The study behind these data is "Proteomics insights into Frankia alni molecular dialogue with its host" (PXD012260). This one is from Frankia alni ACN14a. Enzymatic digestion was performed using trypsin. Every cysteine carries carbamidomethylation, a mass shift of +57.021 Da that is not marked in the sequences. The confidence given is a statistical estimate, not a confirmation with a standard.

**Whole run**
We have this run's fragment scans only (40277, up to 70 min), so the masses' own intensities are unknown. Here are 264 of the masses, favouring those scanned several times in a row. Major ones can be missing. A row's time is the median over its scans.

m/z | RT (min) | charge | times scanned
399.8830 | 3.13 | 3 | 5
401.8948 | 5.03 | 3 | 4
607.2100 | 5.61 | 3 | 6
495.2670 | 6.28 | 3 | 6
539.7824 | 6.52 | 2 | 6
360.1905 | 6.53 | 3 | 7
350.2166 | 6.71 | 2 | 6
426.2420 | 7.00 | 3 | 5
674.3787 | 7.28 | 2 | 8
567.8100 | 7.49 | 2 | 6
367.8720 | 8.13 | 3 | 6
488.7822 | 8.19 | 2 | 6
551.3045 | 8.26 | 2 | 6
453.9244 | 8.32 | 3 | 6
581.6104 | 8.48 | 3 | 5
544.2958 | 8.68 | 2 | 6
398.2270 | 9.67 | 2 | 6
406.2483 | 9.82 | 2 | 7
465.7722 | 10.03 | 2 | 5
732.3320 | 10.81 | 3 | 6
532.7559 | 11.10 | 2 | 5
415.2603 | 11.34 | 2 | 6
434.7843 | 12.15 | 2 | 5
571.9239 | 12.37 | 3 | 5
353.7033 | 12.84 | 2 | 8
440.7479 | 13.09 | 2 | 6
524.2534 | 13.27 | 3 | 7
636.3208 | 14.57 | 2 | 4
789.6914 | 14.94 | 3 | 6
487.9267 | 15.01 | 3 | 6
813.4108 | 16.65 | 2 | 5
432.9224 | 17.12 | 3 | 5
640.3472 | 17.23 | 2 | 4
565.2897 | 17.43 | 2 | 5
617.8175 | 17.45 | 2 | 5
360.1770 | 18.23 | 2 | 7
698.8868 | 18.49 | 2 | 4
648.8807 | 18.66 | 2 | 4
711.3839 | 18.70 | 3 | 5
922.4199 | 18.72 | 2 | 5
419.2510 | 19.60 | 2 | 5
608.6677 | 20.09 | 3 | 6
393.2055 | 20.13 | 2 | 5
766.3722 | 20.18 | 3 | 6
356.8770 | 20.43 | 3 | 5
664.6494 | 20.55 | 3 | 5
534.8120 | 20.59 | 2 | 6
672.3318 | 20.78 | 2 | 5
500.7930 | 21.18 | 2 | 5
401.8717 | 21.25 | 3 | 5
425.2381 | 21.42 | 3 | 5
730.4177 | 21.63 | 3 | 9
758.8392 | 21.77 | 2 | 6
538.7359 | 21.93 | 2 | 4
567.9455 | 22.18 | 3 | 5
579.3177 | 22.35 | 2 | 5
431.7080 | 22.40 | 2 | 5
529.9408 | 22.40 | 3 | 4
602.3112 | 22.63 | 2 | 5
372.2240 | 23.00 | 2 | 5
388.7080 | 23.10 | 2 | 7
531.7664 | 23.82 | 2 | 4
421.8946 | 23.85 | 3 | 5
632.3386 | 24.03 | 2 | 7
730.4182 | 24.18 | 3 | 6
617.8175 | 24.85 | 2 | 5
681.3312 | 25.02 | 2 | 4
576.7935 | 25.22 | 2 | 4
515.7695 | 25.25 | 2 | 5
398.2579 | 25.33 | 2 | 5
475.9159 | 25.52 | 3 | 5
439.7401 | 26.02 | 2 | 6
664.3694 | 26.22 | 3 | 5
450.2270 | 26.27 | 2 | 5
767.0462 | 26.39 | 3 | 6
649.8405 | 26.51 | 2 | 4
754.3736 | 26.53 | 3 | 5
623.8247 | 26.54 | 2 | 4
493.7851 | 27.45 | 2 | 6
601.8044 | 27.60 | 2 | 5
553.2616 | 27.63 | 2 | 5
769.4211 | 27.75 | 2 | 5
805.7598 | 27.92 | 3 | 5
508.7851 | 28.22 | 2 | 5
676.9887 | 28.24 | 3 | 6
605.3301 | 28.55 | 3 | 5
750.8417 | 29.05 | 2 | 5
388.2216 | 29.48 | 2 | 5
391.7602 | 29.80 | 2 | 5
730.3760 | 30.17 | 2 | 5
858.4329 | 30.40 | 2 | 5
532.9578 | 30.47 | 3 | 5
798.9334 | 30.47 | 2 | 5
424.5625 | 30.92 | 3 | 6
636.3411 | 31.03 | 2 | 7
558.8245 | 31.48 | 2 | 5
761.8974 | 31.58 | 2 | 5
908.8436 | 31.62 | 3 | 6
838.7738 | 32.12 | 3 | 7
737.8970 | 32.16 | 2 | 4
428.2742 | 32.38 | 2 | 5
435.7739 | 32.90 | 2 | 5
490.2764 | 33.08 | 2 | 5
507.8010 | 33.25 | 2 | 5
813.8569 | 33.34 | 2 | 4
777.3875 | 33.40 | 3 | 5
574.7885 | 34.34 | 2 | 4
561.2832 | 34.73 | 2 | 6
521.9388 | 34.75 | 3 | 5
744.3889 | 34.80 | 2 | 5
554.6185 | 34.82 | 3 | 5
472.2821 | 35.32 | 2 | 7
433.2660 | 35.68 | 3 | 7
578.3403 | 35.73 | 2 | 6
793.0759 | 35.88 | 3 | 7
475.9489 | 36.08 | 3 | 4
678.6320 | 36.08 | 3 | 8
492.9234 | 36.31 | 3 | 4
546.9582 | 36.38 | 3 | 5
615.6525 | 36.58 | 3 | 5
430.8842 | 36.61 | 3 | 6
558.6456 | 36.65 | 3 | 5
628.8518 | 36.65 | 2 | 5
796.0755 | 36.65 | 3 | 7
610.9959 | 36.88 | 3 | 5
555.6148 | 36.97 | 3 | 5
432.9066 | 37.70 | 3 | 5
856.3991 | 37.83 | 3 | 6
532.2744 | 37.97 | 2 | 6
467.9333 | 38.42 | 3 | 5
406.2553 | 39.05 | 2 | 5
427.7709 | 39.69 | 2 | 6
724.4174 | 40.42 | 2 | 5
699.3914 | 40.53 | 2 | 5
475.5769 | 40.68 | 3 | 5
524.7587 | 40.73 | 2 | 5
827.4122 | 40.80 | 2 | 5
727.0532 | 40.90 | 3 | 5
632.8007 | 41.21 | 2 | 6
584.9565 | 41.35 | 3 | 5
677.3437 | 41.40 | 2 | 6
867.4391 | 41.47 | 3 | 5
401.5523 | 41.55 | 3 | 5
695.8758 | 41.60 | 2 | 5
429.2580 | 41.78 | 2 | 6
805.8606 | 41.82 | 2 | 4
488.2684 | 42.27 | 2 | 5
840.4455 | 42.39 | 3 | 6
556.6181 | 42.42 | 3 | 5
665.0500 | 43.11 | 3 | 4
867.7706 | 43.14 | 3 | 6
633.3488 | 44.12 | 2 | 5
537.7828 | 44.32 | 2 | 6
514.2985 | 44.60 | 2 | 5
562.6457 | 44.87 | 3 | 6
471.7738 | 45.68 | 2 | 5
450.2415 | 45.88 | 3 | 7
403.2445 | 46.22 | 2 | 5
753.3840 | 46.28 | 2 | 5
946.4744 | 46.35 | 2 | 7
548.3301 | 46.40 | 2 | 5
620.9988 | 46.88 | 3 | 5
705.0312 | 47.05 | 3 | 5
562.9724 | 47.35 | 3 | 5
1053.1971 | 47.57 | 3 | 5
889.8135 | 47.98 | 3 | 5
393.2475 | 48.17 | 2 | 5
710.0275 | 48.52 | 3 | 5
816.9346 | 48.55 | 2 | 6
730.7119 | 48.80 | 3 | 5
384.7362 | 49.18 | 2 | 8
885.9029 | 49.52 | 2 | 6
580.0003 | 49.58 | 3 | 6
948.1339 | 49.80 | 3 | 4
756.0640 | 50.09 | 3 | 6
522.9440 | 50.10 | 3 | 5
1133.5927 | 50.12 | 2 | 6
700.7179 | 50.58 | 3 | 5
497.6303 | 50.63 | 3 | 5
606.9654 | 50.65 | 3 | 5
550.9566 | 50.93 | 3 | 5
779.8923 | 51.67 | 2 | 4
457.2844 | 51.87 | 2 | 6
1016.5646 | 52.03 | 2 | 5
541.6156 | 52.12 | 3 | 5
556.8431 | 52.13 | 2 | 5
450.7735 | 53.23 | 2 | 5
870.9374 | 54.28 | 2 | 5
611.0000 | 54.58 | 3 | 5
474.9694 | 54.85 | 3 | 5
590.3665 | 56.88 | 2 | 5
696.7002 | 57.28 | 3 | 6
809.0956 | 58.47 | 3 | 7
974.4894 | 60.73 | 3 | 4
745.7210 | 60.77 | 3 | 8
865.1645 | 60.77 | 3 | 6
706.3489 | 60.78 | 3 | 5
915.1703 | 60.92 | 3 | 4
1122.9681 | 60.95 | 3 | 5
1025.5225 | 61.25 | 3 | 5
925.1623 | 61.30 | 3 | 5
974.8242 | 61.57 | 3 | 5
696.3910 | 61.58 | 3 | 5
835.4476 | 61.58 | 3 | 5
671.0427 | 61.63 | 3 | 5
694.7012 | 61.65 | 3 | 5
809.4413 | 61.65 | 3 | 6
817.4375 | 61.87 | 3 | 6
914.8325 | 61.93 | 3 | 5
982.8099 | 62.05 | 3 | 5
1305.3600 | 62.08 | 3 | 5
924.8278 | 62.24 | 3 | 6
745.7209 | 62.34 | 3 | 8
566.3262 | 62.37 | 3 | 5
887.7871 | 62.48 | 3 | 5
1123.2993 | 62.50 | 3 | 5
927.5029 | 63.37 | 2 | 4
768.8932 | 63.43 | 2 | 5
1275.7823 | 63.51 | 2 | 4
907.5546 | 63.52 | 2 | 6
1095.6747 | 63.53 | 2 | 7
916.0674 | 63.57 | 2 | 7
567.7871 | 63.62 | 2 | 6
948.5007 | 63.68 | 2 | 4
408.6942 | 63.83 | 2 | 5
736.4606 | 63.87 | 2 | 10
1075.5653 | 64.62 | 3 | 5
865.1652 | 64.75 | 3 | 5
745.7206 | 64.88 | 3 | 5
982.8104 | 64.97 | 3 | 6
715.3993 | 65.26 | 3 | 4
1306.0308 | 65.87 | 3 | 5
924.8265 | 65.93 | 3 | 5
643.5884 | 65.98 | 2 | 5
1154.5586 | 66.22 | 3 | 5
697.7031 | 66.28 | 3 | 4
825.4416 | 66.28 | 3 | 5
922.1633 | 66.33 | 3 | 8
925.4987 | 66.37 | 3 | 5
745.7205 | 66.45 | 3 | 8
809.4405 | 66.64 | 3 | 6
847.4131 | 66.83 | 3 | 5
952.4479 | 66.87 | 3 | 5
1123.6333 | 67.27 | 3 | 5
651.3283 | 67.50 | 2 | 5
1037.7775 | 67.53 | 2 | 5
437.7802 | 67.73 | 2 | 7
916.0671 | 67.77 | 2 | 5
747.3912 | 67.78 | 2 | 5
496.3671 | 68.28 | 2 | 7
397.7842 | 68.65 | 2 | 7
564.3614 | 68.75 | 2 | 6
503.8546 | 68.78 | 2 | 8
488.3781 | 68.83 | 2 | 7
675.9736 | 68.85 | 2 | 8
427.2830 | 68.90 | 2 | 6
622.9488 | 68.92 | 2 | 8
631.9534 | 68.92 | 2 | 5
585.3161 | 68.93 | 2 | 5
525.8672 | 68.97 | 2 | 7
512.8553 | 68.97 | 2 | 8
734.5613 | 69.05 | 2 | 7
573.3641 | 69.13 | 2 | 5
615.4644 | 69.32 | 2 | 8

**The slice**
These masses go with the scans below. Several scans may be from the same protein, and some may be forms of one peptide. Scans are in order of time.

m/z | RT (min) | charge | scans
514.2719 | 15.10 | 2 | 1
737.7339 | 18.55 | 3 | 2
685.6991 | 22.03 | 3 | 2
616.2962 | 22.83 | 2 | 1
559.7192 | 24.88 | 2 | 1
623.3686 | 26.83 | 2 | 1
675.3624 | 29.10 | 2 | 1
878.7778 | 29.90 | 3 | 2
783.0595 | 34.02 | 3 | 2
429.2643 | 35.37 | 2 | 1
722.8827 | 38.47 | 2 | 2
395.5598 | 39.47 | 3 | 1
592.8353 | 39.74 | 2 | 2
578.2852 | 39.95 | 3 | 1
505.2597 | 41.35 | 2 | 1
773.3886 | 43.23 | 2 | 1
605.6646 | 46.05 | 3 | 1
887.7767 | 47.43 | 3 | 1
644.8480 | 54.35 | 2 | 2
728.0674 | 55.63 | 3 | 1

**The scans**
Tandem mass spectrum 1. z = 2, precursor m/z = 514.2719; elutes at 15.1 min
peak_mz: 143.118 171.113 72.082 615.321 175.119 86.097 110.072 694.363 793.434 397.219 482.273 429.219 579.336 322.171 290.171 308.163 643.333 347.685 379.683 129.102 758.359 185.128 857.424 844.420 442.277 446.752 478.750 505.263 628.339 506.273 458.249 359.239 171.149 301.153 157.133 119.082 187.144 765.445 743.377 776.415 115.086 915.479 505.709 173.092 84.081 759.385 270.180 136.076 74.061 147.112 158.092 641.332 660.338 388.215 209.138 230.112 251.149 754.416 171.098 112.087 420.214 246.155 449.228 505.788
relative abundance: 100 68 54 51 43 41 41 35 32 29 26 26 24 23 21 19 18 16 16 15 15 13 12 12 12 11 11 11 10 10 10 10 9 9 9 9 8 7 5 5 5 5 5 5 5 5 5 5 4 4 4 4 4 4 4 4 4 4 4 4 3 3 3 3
Putative peptide: AVVDHM[Oxidation]LAR, 99%
Protein: Short-chain dehydrogenase/reductase (FRAAL6318, Q0RC86)
Identified fragments:
* 143.118 = a2
* 171.113 = b2
* 72.082 = imm V
* 175.119 = y1
* 86.097 = imm L/I
* 110.072 = imm H
* 694.363 = y6-CH4SO
* 793.434 = y7-CH4SO
* 397.219 = y7-CH4SO²⁺
* 482.273 = precursor-CH4SO²⁺
* 429.219 = y7²⁺
* 579.336 = y5-CH4SO
* 322.171 = y5²⁺
* 290.171 = y5-CH4SO²⁺
* 643.333 = y5
* 347.685 = y6-CH4SO²⁺
* 379.683 = y6²⁺
* 758.359 = y6
* 185.128 = LA internal
* 857.424 = y7
* 442.277 = y4-CH4SO
* 446.752 = y8-CH4SO²⁺
* 478.750 = y8²⁺
* 505.263 = precursor-H2O²⁺
* 506.273 = y4
* 359.239 = y3
* 157.133 = LA-CO internal
* 270.180 = b3
* 158.092 = y1-NH3
* 112.087 = imm R-NH3
* 420.214 = y7-H2O²⁺
* 246.155 = y2

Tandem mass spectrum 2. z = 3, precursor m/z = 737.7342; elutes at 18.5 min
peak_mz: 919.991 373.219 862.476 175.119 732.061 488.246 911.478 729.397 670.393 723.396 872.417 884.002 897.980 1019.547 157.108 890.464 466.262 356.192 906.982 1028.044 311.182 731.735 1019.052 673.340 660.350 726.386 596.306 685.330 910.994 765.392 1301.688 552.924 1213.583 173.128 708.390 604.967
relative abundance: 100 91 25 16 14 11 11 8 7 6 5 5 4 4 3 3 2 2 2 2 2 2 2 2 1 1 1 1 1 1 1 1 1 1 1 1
Putative peptide: RGGKPATVTITTRPATDDPTR, 90%
Protein: endopeptidase La (FRAAL6029, Q0RD21)
Identified fragments:
* 919.991 = b18²⁺
* 373.219 = y3
* 862.476 = b17²⁺
* 175.119 = y1
* 732.061 = precursor-NH3³⁺
* 488.246 = y4
* 911.478 = b18-NH3²⁺
* 670.393 = b13²⁺
* 872.417 = y8
* 897.980 = y17-H2O²⁺
* 157.108 = y1-H2O
* 356.192 = y3-NH3
* 906.982 = y17²⁺
* 1028.044 = y20²⁺
* 731.735 = precursor-H2O³⁺
* 910.994 = b18-H2O²⁺
* 1213.583 = y11-NH3

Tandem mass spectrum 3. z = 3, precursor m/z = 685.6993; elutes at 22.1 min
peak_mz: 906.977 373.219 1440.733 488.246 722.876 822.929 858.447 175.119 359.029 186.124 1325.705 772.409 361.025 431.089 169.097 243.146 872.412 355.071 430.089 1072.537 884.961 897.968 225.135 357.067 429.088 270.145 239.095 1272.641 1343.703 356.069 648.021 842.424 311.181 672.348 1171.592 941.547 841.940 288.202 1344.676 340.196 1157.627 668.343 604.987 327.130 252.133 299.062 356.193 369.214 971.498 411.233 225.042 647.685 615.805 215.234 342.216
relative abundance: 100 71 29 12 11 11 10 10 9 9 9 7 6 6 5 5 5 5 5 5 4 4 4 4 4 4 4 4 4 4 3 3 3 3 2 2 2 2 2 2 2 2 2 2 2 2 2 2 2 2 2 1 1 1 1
Against scan 2, the neutral mass is about 156.10 Da lighter. Recurring here: that scan's y1, y3, y4, y8 and y17²⁺. Shifted by that mass, divided by the ion's charge: that scan's b18²⁺ to 841.940 (b17²⁺ here).
Putative peptide: GGKPATVTITTRPATDDPTR, 99%
Protein: endopeptidase La (FRAAL6029, Q0RD21)
Identified fragments:
* 906.977 = y17²⁺
* 373.219 = y3
* 488.246 = y4
* 722.876 = y13²⁺
* 822.929 = y15²⁺
* 858.447 = y16²⁺
* 175.119 = y1
* 186.124 = GK internal
* 772.409 = y14²⁺
* 169.097 = PA internal
* 243.146 = b3
* 872.412 = y8
* 897.968 = y17-H2O²⁺
* 225.135 = b3-H2O
* 270.145 = PAT internal
* 1343.703 = y12
* 672.348 = y12²⁺
* 841.940 = b17²⁺
* 340.196 = b4
* 604.987 = y17³⁺
* 252.133 = PAT-H2O internal
* 356.193 = y3-NH3
* 369.214 = PATV internal
* 411.233 = b5
* 647.685 = y18³⁺
* 615.805 = y11²⁺

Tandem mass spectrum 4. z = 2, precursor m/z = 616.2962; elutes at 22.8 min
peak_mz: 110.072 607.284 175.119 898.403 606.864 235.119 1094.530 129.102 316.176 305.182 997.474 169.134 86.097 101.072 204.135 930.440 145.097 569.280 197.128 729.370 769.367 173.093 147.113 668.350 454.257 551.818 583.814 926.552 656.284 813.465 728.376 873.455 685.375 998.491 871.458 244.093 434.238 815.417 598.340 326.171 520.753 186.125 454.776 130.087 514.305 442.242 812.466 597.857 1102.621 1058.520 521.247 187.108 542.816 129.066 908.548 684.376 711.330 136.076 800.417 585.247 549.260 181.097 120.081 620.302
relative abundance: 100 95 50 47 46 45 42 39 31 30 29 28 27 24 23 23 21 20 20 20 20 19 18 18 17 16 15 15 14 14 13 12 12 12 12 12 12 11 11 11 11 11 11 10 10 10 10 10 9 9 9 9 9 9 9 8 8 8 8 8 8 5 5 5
Putative peptide: HPVELAYCSR, 99%
Protein: Coproporphyrin III ferrochelatase (cpfC, Q0RH75)
Identified fragments:
* 110.072 = imm H
* 175.119 = y1
* 898.403 = y7
* 235.119 = b2
* 1094.530 = y9
* 316.176 = b3-H2O
* 997.474 = y8
* 169.134 = PV-CO internal
* 86.097 = imm L/I
* 197.128 = PV internal
* 769.367 = y6
* 656.284 = y5
* 326.171 = PVE internal
* 136.076 = imm Y
* 585.247 = y4

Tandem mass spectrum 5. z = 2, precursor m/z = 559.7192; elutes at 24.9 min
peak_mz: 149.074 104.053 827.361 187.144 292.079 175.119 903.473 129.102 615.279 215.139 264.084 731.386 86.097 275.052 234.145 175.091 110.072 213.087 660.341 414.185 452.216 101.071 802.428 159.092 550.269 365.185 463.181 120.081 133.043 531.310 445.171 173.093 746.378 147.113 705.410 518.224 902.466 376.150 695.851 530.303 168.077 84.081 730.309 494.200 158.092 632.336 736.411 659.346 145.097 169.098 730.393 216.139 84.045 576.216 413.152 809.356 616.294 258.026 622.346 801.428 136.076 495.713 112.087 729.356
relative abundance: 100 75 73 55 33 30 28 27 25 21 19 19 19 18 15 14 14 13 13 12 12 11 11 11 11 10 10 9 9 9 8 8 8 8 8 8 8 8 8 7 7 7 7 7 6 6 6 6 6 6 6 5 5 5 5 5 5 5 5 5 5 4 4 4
Putative peptide: MCPDYSMSK, 99%
Protein: Short-chain dehydrogenase/reductase (FRAAL6318, Q0RC86)
Identified fragments:
* 104.053 = imm M
* 827.361 = y7
* 292.079 = b2
* 129.102 = y1-H2O
* 615.279 = y5
* 264.084 = a2
* 234.145 = y2
* 414.185 = y7²⁺
* 452.216 = y4
* 365.185 = y3
* 463.181 = PDYS internal
* 133.043 = imm C(cam)
* 147.113 = y1
* 376.150 = PDY internal
* 84.081 = imm K-NH3
* 730.309 = y6
* 494.200 = y8²⁺
* 809.356 = y7-H2O
* 136.076 = imm Y

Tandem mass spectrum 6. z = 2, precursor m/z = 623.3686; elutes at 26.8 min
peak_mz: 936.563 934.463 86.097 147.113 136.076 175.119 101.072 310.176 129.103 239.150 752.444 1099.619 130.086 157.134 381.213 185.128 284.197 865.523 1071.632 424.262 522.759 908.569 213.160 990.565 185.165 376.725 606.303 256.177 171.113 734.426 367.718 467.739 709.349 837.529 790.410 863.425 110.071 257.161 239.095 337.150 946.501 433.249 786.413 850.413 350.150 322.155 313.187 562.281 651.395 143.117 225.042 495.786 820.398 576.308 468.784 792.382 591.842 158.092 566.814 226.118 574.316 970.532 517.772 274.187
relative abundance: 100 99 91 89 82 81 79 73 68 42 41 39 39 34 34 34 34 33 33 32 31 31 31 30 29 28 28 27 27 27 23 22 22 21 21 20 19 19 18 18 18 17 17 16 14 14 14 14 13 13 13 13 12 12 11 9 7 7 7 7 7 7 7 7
Putative peptide: VRPGAAVTIAYK, 99%
Protein: endopeptidase La (FRAAL6029, Q0RD21)
Identified fragments:
* 936.563 = b10
* 86.097 = imm L/I
* 147.113 = y1
* 136.076 = imm Y
* 310.176 = y2
* 129.103 = y1-H2O
* 239.150 = b2-NH3
* 752.444 = b8
* 1099.619 = b11
* 130.086 = y1-NH3
* 381.213 = y3
* 865.523 = b9
* 1071.632 = a11
* 424.262 = b9-H2O²⁺
* 908.569 = a10
* 990.565 = y10
* 376.725 = b8²⁺
* 256.177 = b2
* 171.113 = AV internal
* 734.426 = b8-H2O
* 367.718 = b8-H2O²⁺
* 837.529 = a9
* 651.395 = b7
* 143.117 = AV-CO internal
* 495.786 = y10²⁺
* 468.784 = b10²⁺
* 226.118 = PGA internal
Another precursor seems to contribute: LAQPQFEGQTK, charge 2, m/z 623.82; its peaks: b2 185.128, b3 313.187, y5 562.281, y6 709.349, y8 934.463

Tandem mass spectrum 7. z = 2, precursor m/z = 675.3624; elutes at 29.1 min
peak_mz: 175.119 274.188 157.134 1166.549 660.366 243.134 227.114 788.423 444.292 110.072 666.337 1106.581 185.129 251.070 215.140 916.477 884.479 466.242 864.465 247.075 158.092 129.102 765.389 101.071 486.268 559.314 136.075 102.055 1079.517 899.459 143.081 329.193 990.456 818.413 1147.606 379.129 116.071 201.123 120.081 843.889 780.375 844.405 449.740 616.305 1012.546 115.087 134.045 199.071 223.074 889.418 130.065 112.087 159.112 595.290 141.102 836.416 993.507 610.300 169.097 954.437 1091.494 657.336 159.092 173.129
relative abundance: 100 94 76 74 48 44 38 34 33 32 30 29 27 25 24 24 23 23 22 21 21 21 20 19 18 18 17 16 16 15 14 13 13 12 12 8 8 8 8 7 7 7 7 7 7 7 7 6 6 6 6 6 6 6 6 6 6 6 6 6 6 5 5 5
Putative peptide: SRLEVVAEQYR, 99%
Protein: Coproporphyrin III ferrochelatase (cpfC, Q0RH75)
Identified fragments:
* 175.119 = y1
* 227.114 = b2-NH3
* 1106.581 = y9
* 884.479 = b8
* 466.242 = y3
* 864.465 = y7
* 158.092 = y1-NH3
* 765.389 = y6
* 101.071 = imm Q
* 486.268 = b4
* 136.075 = imm Y
* 102.055 = imm E
* 1012.546 = b9
* 112.087 = imm R-NH3
* 595.290 = y4
* 993.507 = y8

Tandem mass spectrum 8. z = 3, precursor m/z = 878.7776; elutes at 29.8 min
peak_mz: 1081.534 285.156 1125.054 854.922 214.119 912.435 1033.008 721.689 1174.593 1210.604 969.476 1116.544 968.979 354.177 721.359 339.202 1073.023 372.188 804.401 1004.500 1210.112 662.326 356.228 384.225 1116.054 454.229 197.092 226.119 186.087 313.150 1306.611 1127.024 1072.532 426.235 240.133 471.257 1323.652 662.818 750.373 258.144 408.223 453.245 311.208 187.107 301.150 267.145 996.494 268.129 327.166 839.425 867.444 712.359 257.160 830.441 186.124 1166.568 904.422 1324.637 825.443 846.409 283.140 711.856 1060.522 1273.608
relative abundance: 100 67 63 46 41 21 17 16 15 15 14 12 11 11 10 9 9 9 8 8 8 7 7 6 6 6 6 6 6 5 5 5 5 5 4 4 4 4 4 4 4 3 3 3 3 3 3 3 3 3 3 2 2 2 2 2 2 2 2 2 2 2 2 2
Putative peptide: VNAVSPGAIDTGQVPTEEAQAHRER at M+2, 99%
Protein: Short-chain dehydrogenase/reductase (FRAAL6318, Q0RC86)
Identified fragments:
* 1081.534 = y20²⁺
* 285.156 = b3
* 1125.054 = y21²⁺
* 854.922 = y15²⁺
* 214.119 = b2
* 912.435 = y16²⁺
* 1033.008 = y19²⁺
* 1174.593 = y22²⁺
* 1210.604 = b13
* 969.476 = y17²⁺ iso1
* 1116.544 = y21-NH3²⁺
* 968.979 = y17²⁺
* 339.202 = PGAI internal
* 1073.023 = y20-NH3²⁺
* 372.188 = NAVS internal
* 804.401 = y14²⁺
* 1004.500 = y18²⁺
* 1210.112 = y23²⁺
* 662.326 = y11²⁺
* 356.228 = a4
* 384.225 = b4
* 1116.054 = y21-H2O²⁺
* 454.229 = b5-NH3
* 197.092 = b2-NH3
* 226.119 = PGA internal
* 186.087 = NA internal
* 313.150 = SPGA internal
* 1306.611 = y11-NH3
* 1072.532 = y20-H2O²⁺
* 426.235 = QVPT internal
* 240.133 = AVS-H2O internal
* 471.257 = b5
* 1323.652 = y11
* 258.144 = AVS internal
* 453.245 = b5-H2O
* 187.107 = VS internal
* 267.145 = b3-H2O
* 996.494 = y8
* 268.129 = b3-NH3
* 867.444 = y7
* 712.359 = y12²⁺ iso1
* 257.160 = a3
* 186.124 = a2
* 846.409 = y15-NH3²⁺
* 711.856 = y12²⁺

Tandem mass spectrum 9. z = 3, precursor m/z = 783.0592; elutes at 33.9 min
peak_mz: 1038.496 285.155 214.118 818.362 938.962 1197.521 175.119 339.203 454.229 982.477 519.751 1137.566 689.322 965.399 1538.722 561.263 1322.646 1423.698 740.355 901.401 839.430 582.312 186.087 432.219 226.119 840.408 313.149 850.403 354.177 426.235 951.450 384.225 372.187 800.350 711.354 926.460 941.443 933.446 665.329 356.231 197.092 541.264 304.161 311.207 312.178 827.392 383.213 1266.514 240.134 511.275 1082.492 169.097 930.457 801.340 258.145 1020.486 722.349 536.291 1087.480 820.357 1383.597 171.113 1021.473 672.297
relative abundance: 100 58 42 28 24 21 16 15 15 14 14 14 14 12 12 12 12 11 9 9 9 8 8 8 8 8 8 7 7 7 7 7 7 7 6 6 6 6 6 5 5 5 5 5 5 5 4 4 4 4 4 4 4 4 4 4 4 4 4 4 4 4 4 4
Putative peptide: VNAVSPGAIDTGQVPTEEAQAHR, 99%
Protein: Short-chain dehydrogenase/reductase (FRAAL6318, Q0RC86)
Identified fragments:
* 1038.496 = y9
* 285.155 = b3
* 214.118 = b2
* 938.962 = y18²⁺
* 175.119 = y1
* 339.203 = PGAI internal
* 454.229 = b5-NH3
* 982.477 = y19²⁺
* 519.751 = y9²⁺
* 1137.566 = y10
* 1538.722 = y14
* 1322.646 = y12
* 1423.698 = y13
* 582.312 = y5
* 186.087 = NA internal
* 226.119 = PGA internal
* 313.149 = SPGA internal
* 426.235 = QVPT internal
* 384.225 = b4
* 372.187 = NAVS internal
* 711.354 = y6
* 941.443 = y8
* 356.231 = a4
* 197.092 = b2-NH3
* 312.178 = y2
* 383.213 = y3
* 240.134 = AVS-H2O internal
* 511.275 = y4
* 930.457 = y18-NH3²⁺
* 258.145 = AVS internal
* 1020.486 = y9-H2O
* 171.113 = AV internal
* 1021.473 = y9-NH3

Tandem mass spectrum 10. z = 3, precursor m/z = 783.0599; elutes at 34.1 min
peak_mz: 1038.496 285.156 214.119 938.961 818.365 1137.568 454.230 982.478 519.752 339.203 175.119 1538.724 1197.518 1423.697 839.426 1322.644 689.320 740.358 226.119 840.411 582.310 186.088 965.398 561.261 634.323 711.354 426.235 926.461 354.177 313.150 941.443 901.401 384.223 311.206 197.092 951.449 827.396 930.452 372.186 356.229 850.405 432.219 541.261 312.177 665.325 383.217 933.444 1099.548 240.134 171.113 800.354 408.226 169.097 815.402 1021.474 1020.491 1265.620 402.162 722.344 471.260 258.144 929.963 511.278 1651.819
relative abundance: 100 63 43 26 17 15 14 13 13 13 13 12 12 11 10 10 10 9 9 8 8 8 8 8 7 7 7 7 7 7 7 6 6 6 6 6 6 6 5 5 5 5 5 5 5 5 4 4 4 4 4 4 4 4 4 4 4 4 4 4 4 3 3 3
Same precursor as scan 9 and at about the same time. Recurring here: that scan's y9, y9²⁺, y10, y12, y13, y14, y18²⁺ and y19²⁺.
Putative peptide: VNAVSPGAIDTGQVPTEEAQAHR, 99%
Protein: Short-chain dehydrogenase/reductase (FRAAL6318, Q0RC86)
Identified fragments:
* 1038.496 = y9
* 285.156 = b3
* 214.119 = b2
* 938.961 = y18²⁺
* 1137.568 = y10
* 454.230 = b5-NH3
* 982.478 = y19²⁺
* 519.752 = y9²⁺
* 339.203 = PGAI internal
* 175.119 = y1
* 1538.724 = y14
* 1423.697 = y13
* 1322.644 = y12
* 226.119 = PGA internal
* 582.310 = y5
* 186.088 = NA internal
* 711.354 = y6
* 426.235 = QVPT internal
* 313.150 = SPGA internal
* 941.443 = y8
* 384.223 = b4
* 197.092 = b2-NH3
* 930.452 = y18-NH3²⁺
* 372.186 = NAVS internal
* 356.229 = a4
* 312.177 = y2
* 383.217 = y3
* 240.134 = AVS-H2O internal
* 171.113 = AV internal
* 1021.474 = y9-NH3
* 1020.491 = y9-H2O
* 1265.620 = y11
* 402.162 = DTGQ internal
* 471.260 = b5
* 258.144 = AVS internal
* 929.963 = y18-H2O²⁺
* 511.278 = y4
* 1651.819 = y15

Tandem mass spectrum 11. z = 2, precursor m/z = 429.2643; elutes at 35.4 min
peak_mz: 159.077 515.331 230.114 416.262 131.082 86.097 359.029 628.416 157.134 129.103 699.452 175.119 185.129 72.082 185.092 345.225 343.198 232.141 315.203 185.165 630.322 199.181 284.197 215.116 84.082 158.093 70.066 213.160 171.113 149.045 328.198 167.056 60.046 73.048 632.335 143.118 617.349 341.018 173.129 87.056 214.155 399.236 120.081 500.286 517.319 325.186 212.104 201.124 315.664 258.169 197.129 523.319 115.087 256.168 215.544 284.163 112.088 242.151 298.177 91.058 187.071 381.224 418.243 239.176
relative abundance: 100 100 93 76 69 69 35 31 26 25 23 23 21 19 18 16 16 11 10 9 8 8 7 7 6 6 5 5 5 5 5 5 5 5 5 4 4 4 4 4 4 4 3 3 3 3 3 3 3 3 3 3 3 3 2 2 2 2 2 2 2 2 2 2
Putative peptide: SAALVALGR, 99%
Protein: Short-chain dehydrogenase/reductase (FRAAL6318, Q0RC86)
Identified fragments:
* 159.077 = b2
* 515.331 = y5
* 230.114 = b3
* 416.262 = y4
* 131.082 = a2
* 86.097 = imm L/I
* 628.416 = y6
* 157.134 = AL-CO internal
* 699.452 = y7
* 175.119 = y1
* 185.129 = AL internal
* 72.082 = imm V
* 345.225 = y3
* 343.198 = b4
* 232.141 = y2
* 315.203 = a4
* 185.165 = LV-CO internal
* 284.197 = ALV internal
* 215.116 = y2-NH3
* 158.093 = y1-NH3
* 213.160 = LV internal
* 171.113 = VA internal
* 328.198 = y3-NH3
* 60.046 = a1
* 143.118 = VA-CO internal
* 399.236 = y4-NH3
* 325.186 = b4-H2O
* 212.104 = b3-H2O
* 258.169 = y5²⁺
* 256.168 = AAL internal
* 112.088 = imm R-NH3
* 242.151 = ALG internal

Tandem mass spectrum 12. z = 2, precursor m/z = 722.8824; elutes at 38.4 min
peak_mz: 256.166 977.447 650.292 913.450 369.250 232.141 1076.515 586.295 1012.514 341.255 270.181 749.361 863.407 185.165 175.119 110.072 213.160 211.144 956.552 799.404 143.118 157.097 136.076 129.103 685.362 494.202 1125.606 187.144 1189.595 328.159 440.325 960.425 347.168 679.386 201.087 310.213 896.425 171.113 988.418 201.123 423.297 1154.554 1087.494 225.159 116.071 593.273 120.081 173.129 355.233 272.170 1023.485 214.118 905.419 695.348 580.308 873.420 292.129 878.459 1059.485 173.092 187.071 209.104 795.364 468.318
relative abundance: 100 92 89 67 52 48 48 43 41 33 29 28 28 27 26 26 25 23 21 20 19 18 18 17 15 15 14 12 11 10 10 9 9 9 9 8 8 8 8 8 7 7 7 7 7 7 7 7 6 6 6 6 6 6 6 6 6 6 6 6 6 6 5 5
Putative peptide: VGVLVNNVGVM[Oxidation]DGR, 99%
Protein: Short-chain dehydrogenase/reductase (FRAAL6318, Q0RC86)
Identified fragments:
* 256.166 = b3
* 977.447 = y9
* 650.292 = y6
* 913.450 = y9-CH4SO
* 369.250 = b4
* 232.141 = y2
* 1076.515 = y10
* 586.295 = y11-H2O²⁺
* 1012.514 = y10-CH4SO
* 341.255 = a4
* 270.181 = GVL internal
* 749.361 = y7
* 863.407 = y8
* 185.165 = VL-CO internal
* 175.119 = y1
* 213.160 = VL internal
* 799.404 = y8-CH4SO
* 157.097 = b2
* 129.103 = a2
* 685.362 = y7-CH4SO
* 494.202 = y4
* 1125.606 = y11-CH4SO
* 1189.595 = y11
* 328.159 = VNN internal
* 440.325 = a5
* 960.425 = y9-NH3
* 347.168 = y3
* 593.273 = y5
* 214.118 = VN internal
* 1059.485 = y10-NH3
* 468.318 = b5

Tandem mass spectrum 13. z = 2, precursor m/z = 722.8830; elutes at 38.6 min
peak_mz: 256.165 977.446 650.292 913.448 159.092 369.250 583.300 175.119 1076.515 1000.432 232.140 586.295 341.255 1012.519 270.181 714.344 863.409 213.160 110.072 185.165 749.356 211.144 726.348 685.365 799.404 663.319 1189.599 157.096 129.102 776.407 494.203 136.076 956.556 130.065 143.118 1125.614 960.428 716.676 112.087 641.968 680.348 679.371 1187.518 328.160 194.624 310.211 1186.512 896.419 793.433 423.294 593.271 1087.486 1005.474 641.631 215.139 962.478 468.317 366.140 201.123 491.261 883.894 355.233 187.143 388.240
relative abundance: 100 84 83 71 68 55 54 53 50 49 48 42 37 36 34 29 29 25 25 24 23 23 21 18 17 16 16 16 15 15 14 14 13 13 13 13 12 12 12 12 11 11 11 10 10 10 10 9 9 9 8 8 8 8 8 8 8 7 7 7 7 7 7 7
The same precursor as scan 12 and at about the same time. Shared peaks include that scan's y4, y5, y6, y7, y8, y9, y10 and y11.
Putative peptide: VGVLVNNVGVM[Oxidation]DGR, 99%
Protein: Short-chain dehydrogenase/reductase (FRAAL6318, Q0RC86)
Identified fragments:
* 256.165 = b3
* 977.446 = y9
* 650.292 = y6
* 913.448 = y9-CH4SO
* 369.250 = b4
* 175.119 = y1
* 1076.515 = y10
* 232.140 = y2
* 586.295 = y11-H2O²⁺
* 341.255 = a4
* 1012.519 = y10-CH4SO
* 270.181 = GVL internal
* 863.409 = y8
* 213.160 = VL internal
* 185.165 = VL-CO internal
* 749.356 = y7
* 685.365 = y7-CH4SO
* 799.404 = y8-CH4SO
* 1189.599 = y11
* 157.096 = b2
* 129.102 = a2
* 494.203 = y4
* 960.428 = y9-NH3
* 112.087 = imm R-NH3
* 679.371 = b7-NH3
* 328.160 = VNN internal
* 593.271 = y5
* 468.317 = b5

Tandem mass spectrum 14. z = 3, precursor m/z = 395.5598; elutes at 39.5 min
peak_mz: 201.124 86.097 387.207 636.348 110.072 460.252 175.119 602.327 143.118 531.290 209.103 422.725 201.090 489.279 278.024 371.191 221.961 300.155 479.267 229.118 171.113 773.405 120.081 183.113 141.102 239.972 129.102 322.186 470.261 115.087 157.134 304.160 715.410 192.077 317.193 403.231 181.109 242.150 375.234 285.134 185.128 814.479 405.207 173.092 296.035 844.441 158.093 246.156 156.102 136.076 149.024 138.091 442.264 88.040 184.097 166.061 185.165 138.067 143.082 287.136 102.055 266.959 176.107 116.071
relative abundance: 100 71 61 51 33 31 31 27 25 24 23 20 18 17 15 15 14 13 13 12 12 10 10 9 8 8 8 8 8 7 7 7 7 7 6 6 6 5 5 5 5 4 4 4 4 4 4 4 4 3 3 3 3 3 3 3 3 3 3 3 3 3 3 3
Putative peptide: AVAEVIAAGVER, 99%
Protein: Coproporphyrin III ferrochelatase (cpfC, Q0RH75)
Identified fragments:
* 86.097 = imm L/I
* 460.252 = y4
* 175.119 = y1
* 602.327 = y6
* 143.118 = a2
* 531.290 = y5
* 371.191 = b4
* 300.155 = VAE internal
* 171.113 = b2
* 470.261 = b5
* 304.160 = y2
* 715.410 = y7
* 403.231 = y3
* 242.150 = b3
* 814.479 = y8
* 158.093 = y1-NH3
* 442.264 = a5
* 287.136 = y2-NH3
* 102.055 = imm E
Another precursor seems to contribute: DLIAHFNTVR, charge 3, m/z 395.88; its peaks: b2 229.118, y3 375.234, y4 489.279, y5 636.348, y6 773.405, y7 844.441

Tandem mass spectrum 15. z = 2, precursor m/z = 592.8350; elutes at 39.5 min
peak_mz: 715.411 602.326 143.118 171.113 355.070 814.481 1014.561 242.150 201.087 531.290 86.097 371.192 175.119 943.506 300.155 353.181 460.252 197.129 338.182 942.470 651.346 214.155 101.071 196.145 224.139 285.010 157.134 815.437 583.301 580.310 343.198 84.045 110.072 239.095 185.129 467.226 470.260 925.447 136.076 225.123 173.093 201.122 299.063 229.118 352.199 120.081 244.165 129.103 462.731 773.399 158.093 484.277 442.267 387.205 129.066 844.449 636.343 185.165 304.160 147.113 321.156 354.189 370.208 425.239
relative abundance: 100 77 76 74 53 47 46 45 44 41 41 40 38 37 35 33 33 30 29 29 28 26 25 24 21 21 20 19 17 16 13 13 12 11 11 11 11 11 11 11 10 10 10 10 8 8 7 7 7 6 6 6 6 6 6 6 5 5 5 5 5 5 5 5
Same neutral mass as scan 14, at another charge and at about the same time. Recurring here: scan 14's b5, y1, y2, y4, y5, y6, y7 and y8.
Putative peptide: AVAEVIAAGVER, 99%
Protein: Coproporphyrin III ferrochelatase (cpfC, Q0RH75)
Identified fragments:
* 715.411 = y7
* 602.326 = y6
* 143.118 = a2
* 171.113 = b2
* 814.481 = y8
* 1014.561 = y10
* 242.150 = b3
* 201.087 = AE internal
* 531.290 = y5
* 86.097 = imm L/I
* 371.192 = b4
* 175.119 = y1
* 300.155 = VAE internal
* 353.181 = b4-H2O
* 460.252 = y4
* 214.155 = a3
* 101.071 = AG-CO internal
* 224.139 = b3-H2O
* 157.134 = IA-CO internal
* 343.198 = a4
* 84.045 = imm E-H2O
* 185.129 = IA internal
* 470.260 = b5
* 173.093 = AE-CO internal
* 201.122 = EV-CO internal
* 229.118 = EV internal
* 158.093 = y1-NH3
* 442.267 = a5
* 129.066 = AG internal
* 304.160 = y2
Another precursor seems to contribute: QLQYALEYR, charge 2, m/z 592.31; its peaks: y2 338.182, b3 370.208, y3 467.226, y4 580.310, y5 651.346, y7 942.470

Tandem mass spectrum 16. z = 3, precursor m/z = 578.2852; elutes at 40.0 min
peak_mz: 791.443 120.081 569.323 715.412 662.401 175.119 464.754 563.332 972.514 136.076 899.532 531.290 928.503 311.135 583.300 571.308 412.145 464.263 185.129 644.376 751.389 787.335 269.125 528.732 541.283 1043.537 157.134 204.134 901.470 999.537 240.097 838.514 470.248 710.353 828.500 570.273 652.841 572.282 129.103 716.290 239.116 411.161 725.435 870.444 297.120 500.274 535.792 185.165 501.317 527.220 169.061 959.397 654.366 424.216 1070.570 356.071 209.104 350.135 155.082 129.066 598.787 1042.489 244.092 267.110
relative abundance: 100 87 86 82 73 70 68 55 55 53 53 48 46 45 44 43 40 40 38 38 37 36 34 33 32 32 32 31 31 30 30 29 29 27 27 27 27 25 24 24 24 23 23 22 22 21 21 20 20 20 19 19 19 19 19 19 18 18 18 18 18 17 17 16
Putative peptide: QGGADYAAAHEVVAFAR, 99%
Protein: 3-keto-5-aminohexanoate cleavage enzyme (FRAAL3565, Q0RJV2)
Identified fragments:
* 791.443 = y7
* 120.081 = imm F
* 662.401 = y6
* 175.119 = y1
* 464.754 = y8²⁺
* 563.332 = y5
* 136.076 = imm Y
* 928.503 = y8
* 571.308 = y11²⁺
* 412.145 = b5-NH3
* 464.263 = y4
* 787.335 = b9-H2O
* 999.537 = y9
* 710.353 = y13²⁺
* 652.841 = y12²⁺
* 572.282 = precursor-H2O³⁺
* 239.116 = HE-CO internal
* 411.161 = b5-H2O
* 297.120 = b4-NH3
* 500.274 = y9²⁺
* 535.792 = y10²⁺
* 527.220 = b11-H2O²⁺
* 169.061 = b2-NH3
* 1070.570 = y10
* 209.104 = AH internal
* 350.135 = ADY internal
* 129.066 = GA internal
* 244.092 = GAD internal
* 267.110 = HE internal
Another precursor seems to contribute: QQAIALGLGER, charge 2, m/z 578.33; its peaks: y5 531.290, y6 644.376, y7 715.412, y8 828.500, y9 899.532

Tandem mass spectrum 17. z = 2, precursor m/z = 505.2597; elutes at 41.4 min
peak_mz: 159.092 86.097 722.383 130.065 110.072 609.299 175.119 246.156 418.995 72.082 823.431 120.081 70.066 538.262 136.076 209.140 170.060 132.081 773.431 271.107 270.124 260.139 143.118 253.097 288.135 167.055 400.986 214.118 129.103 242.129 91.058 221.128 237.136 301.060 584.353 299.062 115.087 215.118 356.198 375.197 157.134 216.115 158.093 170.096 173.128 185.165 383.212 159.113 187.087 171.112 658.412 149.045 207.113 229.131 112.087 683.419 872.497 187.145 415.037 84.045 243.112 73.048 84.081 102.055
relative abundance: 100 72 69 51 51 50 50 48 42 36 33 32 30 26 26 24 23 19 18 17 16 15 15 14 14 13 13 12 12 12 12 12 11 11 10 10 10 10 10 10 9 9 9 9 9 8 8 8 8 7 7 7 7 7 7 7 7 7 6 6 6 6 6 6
Putative peptide: WTLAYEAR, 99%
Protein: 3-keto-5-aminohexanoate cleavage enzyme (FRAAL3565, Q0RJV2)
Identified fragments:
* 159.092 = imm W
* 86.097 = imm L/I
* 722.383 = y6
* 609.299 = y5
* 175.119 = y1
* 246.156 = y2
* 823.431 = y7
* 538.262 = y4
* 136.076 = imm Y
* 270.124 = b2-H2O
* 260.139 = a2
* 288.135 = b2
* 375.197 = y3
* 158.093 = y1-NH3
* 383.212 = b3-H2O
* 229.131 = y2-NH3
* 112.087 = imm R-NH3
* 84.045 = imm E-H2O
* 102.055 = imm E

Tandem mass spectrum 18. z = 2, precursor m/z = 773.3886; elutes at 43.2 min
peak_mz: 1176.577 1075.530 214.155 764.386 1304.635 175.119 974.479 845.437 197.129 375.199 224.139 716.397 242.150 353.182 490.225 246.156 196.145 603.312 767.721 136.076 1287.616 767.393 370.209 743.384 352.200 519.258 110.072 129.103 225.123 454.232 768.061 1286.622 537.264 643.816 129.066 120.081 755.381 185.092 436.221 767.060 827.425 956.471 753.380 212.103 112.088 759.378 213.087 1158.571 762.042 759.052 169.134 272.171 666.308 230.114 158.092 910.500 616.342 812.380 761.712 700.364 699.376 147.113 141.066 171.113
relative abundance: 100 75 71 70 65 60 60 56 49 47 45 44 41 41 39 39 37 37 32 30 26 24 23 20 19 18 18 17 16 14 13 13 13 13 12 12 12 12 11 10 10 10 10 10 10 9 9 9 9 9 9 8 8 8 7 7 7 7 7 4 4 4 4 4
Putative peptide: QLQTTEELIDEAR, 99%
Protein: 3-keto-5-aminohexanoate cleavage enzyme (FRAAL3565, Q0RJV2)
Identified fragments:
* 1176.577 = y10
* 1075.530 = y9
* 214.155 = a2
* 764.386 = precursor-H2O²⁺
* 1304.635 = y11
* 175.119 = y1
* 974.479 = y8
* 845.437 = y7
* 375.199 = y3
* 224.139 = b2-H2O
* 716.397 = y6
* 242.150 = b2
* 353.182 = b3-NH3
* 490.225 = y4
* 246.156 = y2
* 603.312 = y5
* 1287.616 = y11-NH3
* 370.209 = b3
* 352.200 = b3-H2O
* 225.123 = b2-NH3
* 454.232 = b4-NH3
* 1286.622 = y11-H2O
* 643.816 = y11-H2O²⁺
* 827.425 = y7-H2O
* 956.471 = y8-H2O
* 212.103 = QT-H2O internal
* 112.088 = imm R-NH3
* 1158.571 = y10-H2O
* 230.114 = QT internal
* 158.092 = y1-NH3
* 812.380 = b7-H2O
* 700.364 = y12-H2O²⁺
* 699.376 = y6-NH3

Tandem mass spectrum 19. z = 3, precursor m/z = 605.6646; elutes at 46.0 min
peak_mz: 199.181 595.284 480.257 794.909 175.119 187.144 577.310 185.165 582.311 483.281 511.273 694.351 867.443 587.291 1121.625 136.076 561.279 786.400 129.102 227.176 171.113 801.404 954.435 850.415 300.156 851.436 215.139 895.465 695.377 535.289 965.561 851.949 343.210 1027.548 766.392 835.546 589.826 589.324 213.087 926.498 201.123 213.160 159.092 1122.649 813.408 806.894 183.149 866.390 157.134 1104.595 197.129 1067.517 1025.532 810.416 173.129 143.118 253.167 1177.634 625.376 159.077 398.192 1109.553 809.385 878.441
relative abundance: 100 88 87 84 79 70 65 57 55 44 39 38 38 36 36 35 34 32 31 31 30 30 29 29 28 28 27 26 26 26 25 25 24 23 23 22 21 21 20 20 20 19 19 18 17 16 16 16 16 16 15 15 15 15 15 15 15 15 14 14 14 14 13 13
Putative peptide: LILRPIENGDVDGFTR, 99%
Protein: Acetyl transferase (FRAAL4225, Q0RI05)
Identified fragments:
* 199.181 = a2
* 595.284 = y5
* 480.257 = y4
* 794.909 = y14²⁺
* 175.119 = y1
* 694.351 = y6
* 1121.625 = b10
* 786.400 = y14-NH3²⁺
* 227.176 = b2
* 835.546 = b7
* 809.385 = y7

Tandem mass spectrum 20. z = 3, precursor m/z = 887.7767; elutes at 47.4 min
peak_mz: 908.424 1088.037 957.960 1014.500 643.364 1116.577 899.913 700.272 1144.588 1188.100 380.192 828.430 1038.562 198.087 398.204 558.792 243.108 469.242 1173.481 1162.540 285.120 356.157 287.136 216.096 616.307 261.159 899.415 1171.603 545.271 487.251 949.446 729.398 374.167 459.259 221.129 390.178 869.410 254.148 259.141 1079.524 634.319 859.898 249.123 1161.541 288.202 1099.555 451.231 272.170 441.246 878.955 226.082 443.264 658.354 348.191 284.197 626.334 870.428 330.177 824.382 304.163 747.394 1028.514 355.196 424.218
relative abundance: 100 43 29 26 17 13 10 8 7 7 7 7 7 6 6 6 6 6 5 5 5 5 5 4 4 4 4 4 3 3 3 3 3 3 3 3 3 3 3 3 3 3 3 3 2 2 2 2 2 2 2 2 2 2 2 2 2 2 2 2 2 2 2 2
Putative peptide: ASGASIFLVPAANCADATSVDSGRAPR, 99%
Protein: endopeptidase La (FRAAL6029, Q0RD21)
Identified fragments:
* 908.424 = y18²⁺
* 1088.037 = y21²⁺
* 957.960 = y19²⁺
* 1014.500 = y20²⁺
* 643.364 = y6
* 1116.577 = y11
* 899.913 = y18-NH3²⁺
* 1144.588 = y22²⁺
* 1188.100 = y23²⁺
* 198.087 = b3-H2O
* 558.792 = y11²⁺
* 469.242 = b6-H2O
* 356.157 = b5-H2O
* 287.136 = b4
* 216.096 = b3
* 616.307 = y12²⁺
* 261.159 = IF internal
* 899.415 = y18-H2O²⁺
* 487.251 = b6
* 949.446 = y19-NH3²⁺
* 729.398 = b8-H2O
* 374.167 = b5
* 459.259 = a6
* 259.141 = a4
* 1079.524 = y21-NH3²⁺
* 634.319 = b7
* 859.898 = y17²⁺
* 1099.555 = y11-NH3
* 272.170 = y2
* 348.191 = SIF internal
* 626.334 = y6-NH3
* 824.382 = y16²⁺
* 1028.514 = y10-NH3

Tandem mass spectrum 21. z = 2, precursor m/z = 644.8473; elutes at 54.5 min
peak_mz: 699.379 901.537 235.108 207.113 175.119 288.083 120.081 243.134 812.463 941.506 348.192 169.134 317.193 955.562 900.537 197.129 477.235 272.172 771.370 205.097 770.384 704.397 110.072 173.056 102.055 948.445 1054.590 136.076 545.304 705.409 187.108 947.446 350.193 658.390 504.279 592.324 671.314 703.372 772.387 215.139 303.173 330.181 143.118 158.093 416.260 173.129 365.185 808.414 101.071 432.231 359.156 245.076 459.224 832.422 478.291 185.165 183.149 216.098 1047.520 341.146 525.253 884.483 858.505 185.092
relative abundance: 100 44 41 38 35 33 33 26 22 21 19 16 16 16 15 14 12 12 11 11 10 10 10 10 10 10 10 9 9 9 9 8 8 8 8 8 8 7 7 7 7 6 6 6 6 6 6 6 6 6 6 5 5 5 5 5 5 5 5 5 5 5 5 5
Putative peptide: SFLELPVADAAR, 99%
Protein: Short-chain dehydrogenase/reductase (FRAAL6318, Q0RC86)
Identified fragments:
* 699.379 = y7
* 235.108 = b2
* 207.113 = a2
* 175.119 = y1
* 120.081 = imm F
* 243.134 = LE internal
* 812.463 = y8
* 941.506 = y9
* 348.192 = b3
* 169.134 = PV-CO internal
* 317.193 = y3
* 197.129 = PV internal
* 477.235 = b4
* 102.055 = imm E
* 1054.590 = y10
* 350.193 = y7²⁺
* 592.324 = y11-H2O²⁺
* 215.139 = LE-CO internal
* 330.181 = b3-H2O
* 158.093 = y1-NH3
* 459.224 = b4-H2O
Another precursor seems to contribute: FGEPSLLEIAGR, charge 2, m/z 644.85; its peaks: b2 205.097, y4 416.260, y5 545.304, y6 658.390, y8 858.505, y9 955.562

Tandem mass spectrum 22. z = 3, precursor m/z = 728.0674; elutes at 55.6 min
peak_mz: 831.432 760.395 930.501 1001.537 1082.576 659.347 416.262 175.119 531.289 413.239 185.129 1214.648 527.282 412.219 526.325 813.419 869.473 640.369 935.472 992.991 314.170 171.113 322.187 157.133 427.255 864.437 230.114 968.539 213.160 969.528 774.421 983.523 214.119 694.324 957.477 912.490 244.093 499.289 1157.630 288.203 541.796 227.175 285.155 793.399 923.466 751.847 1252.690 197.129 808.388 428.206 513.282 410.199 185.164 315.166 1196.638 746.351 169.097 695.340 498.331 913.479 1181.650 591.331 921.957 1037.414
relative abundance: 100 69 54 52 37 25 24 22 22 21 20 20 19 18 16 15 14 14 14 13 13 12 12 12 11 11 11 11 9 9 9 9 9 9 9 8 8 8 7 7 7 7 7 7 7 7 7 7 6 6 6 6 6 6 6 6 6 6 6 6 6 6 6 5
Putative peptide: LAAGDVITQVGGVAVATQDQLR, 99%
Protein: endopeptidase La (FRAAL6029, Q0RD21)
Identified fragments:
* 831.432 = y7
* 760.395 = y6
* 930.501 = y8
* 1001.537 = y9
* 1082.576 = b12
* 659.347 = y5
* 416.262 = y3
* 175.119 = y1
* 531.289 = y4
* 185.129 = b2
* 1214.648 = y12
* 527.282 = b6
* 813.419 = y7-H2O
* 869.473 = b9
* 640.369 = b7
* 171.113 = VA internal
* 157.133 = a2
* 230.114 = TQ internal
* 968.539 = b10
* 213.160 = VI internal
* 983.523 = y9-H2O
* 214.119 = VGG internal
* 912.490 = y8-H2O
* 244.093 = QD internal
* 499.289 = a6
* 1157.630 = y11
* 288.203 = y2
* 541.796 = y10-H2O²⁺
* 285.155 = QVG internal
* 1252.690 = b14
* 513.282 = y4-H2O
* 410.199 = b5-H2O
* 185.164 = VI-CO internal
* 1196.638 = y12-H2O
* 913.479 = y8-NH3
* 1181.650 = b13

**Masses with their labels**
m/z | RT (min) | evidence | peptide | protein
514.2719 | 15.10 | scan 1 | AVVDHM[Oxidation]LAR | Short-chain dehydrogenase/reductase (Q0RC86)
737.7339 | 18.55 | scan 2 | RGGKPATVTITTRPATDDPTR | endopeptidase La (Q0RD21)
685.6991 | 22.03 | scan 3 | GGKPATVTITTRPATDDPTR | endopeptidase La (Q0RD21)
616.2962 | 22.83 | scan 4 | HPVELAYCSR | cpfC
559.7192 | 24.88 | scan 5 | MCPDYSMSK | Short-chain dehydrogenase/reductase (Q0RC86)
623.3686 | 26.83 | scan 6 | VRPGAAVTIAYK | endopeptidase La (Q0RD21)
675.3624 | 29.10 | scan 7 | SRLEVVAEQYR | cpfC
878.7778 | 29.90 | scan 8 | VNAVSPGAIDTGQVPTEEAQAHRER at M+2 | Short-chain dehydrogenase/reductase (Q0RC86)
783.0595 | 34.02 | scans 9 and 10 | VNAVSPGAIDTGQVPTEEAQAHR | Short-chain dehydrogenase/reductase (Q0RC86)
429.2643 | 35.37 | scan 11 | SAALVALGR | Short-chain dehydrogenase/reductase (Q0RC86)
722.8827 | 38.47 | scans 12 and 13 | VGVLVNNVGVM[Oxidation]DGR | Short-chain dehydrogenase/reductase (Q0RC86)
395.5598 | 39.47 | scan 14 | AVAEVIAAGVER | cpfC
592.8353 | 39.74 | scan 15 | AVAEVIAAGVER | cpfC
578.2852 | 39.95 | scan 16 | QGGADYAAAHEVVAFAR | 3-keto-5-aminohexanoate cleavage enzyme (Q0RJV2)
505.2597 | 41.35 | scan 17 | WTLAYEAR | 3-keto-5-aminohexanoate cleavage enzyme (Q0RJV2)
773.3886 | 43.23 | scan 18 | QLQTTEELIDEAR | 3-keto-5-aminohexanoate cleavage enzyme (Q0RJV2)
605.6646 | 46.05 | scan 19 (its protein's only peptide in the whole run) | LILRPIENGDVDGFTR | Acetyl transferase (Q0RI05) (rests on one peptide)
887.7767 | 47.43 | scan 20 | ASGASIFLVPAANCADATSVDSGRAPR | endopeptidase La (Q0RD21)
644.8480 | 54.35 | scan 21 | SFLELPVADAAR | Short-chain dehydrogenase/reductase (Q0RC86)
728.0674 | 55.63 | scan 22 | LAAGDVITQVGGVAVATQDQLR | endopeptidase La (Q0RD21)

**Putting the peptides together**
- Scans 1, 5, 8, 9, 10, 11, 12, 13 and 21: 7 peptides of Short-chain dehydrogenase/reductase (FRAAL6318, Q0RC86). These scans cover residues 66-91, 106-114, 133-141 and 162-195 of its 249 residues.
- Scans 2, 3, 6, 20 and 22: 5 peptides of endopeptidase La (FRAAL6029, Q0RD21). These scans cover residues 154-175, 181-213 and 292-318 of its 346 residues.
- Scans 4, 7, 14 and 15: 3 peptides of Coproporphyrin III ferrochelatase (cpfC, Q0RH75). These scans cover residues 43-53, 209-220 and 226-235 of its 388 residues.
- Scans 16, 17 and 18: 3 peptides of 3-keto-5-aminohexanoate cleavage enzyme (FRAAL3565, Q0RJV2). These scans cover residues 26-38, 134-150 and 168-175 of its 301 residues.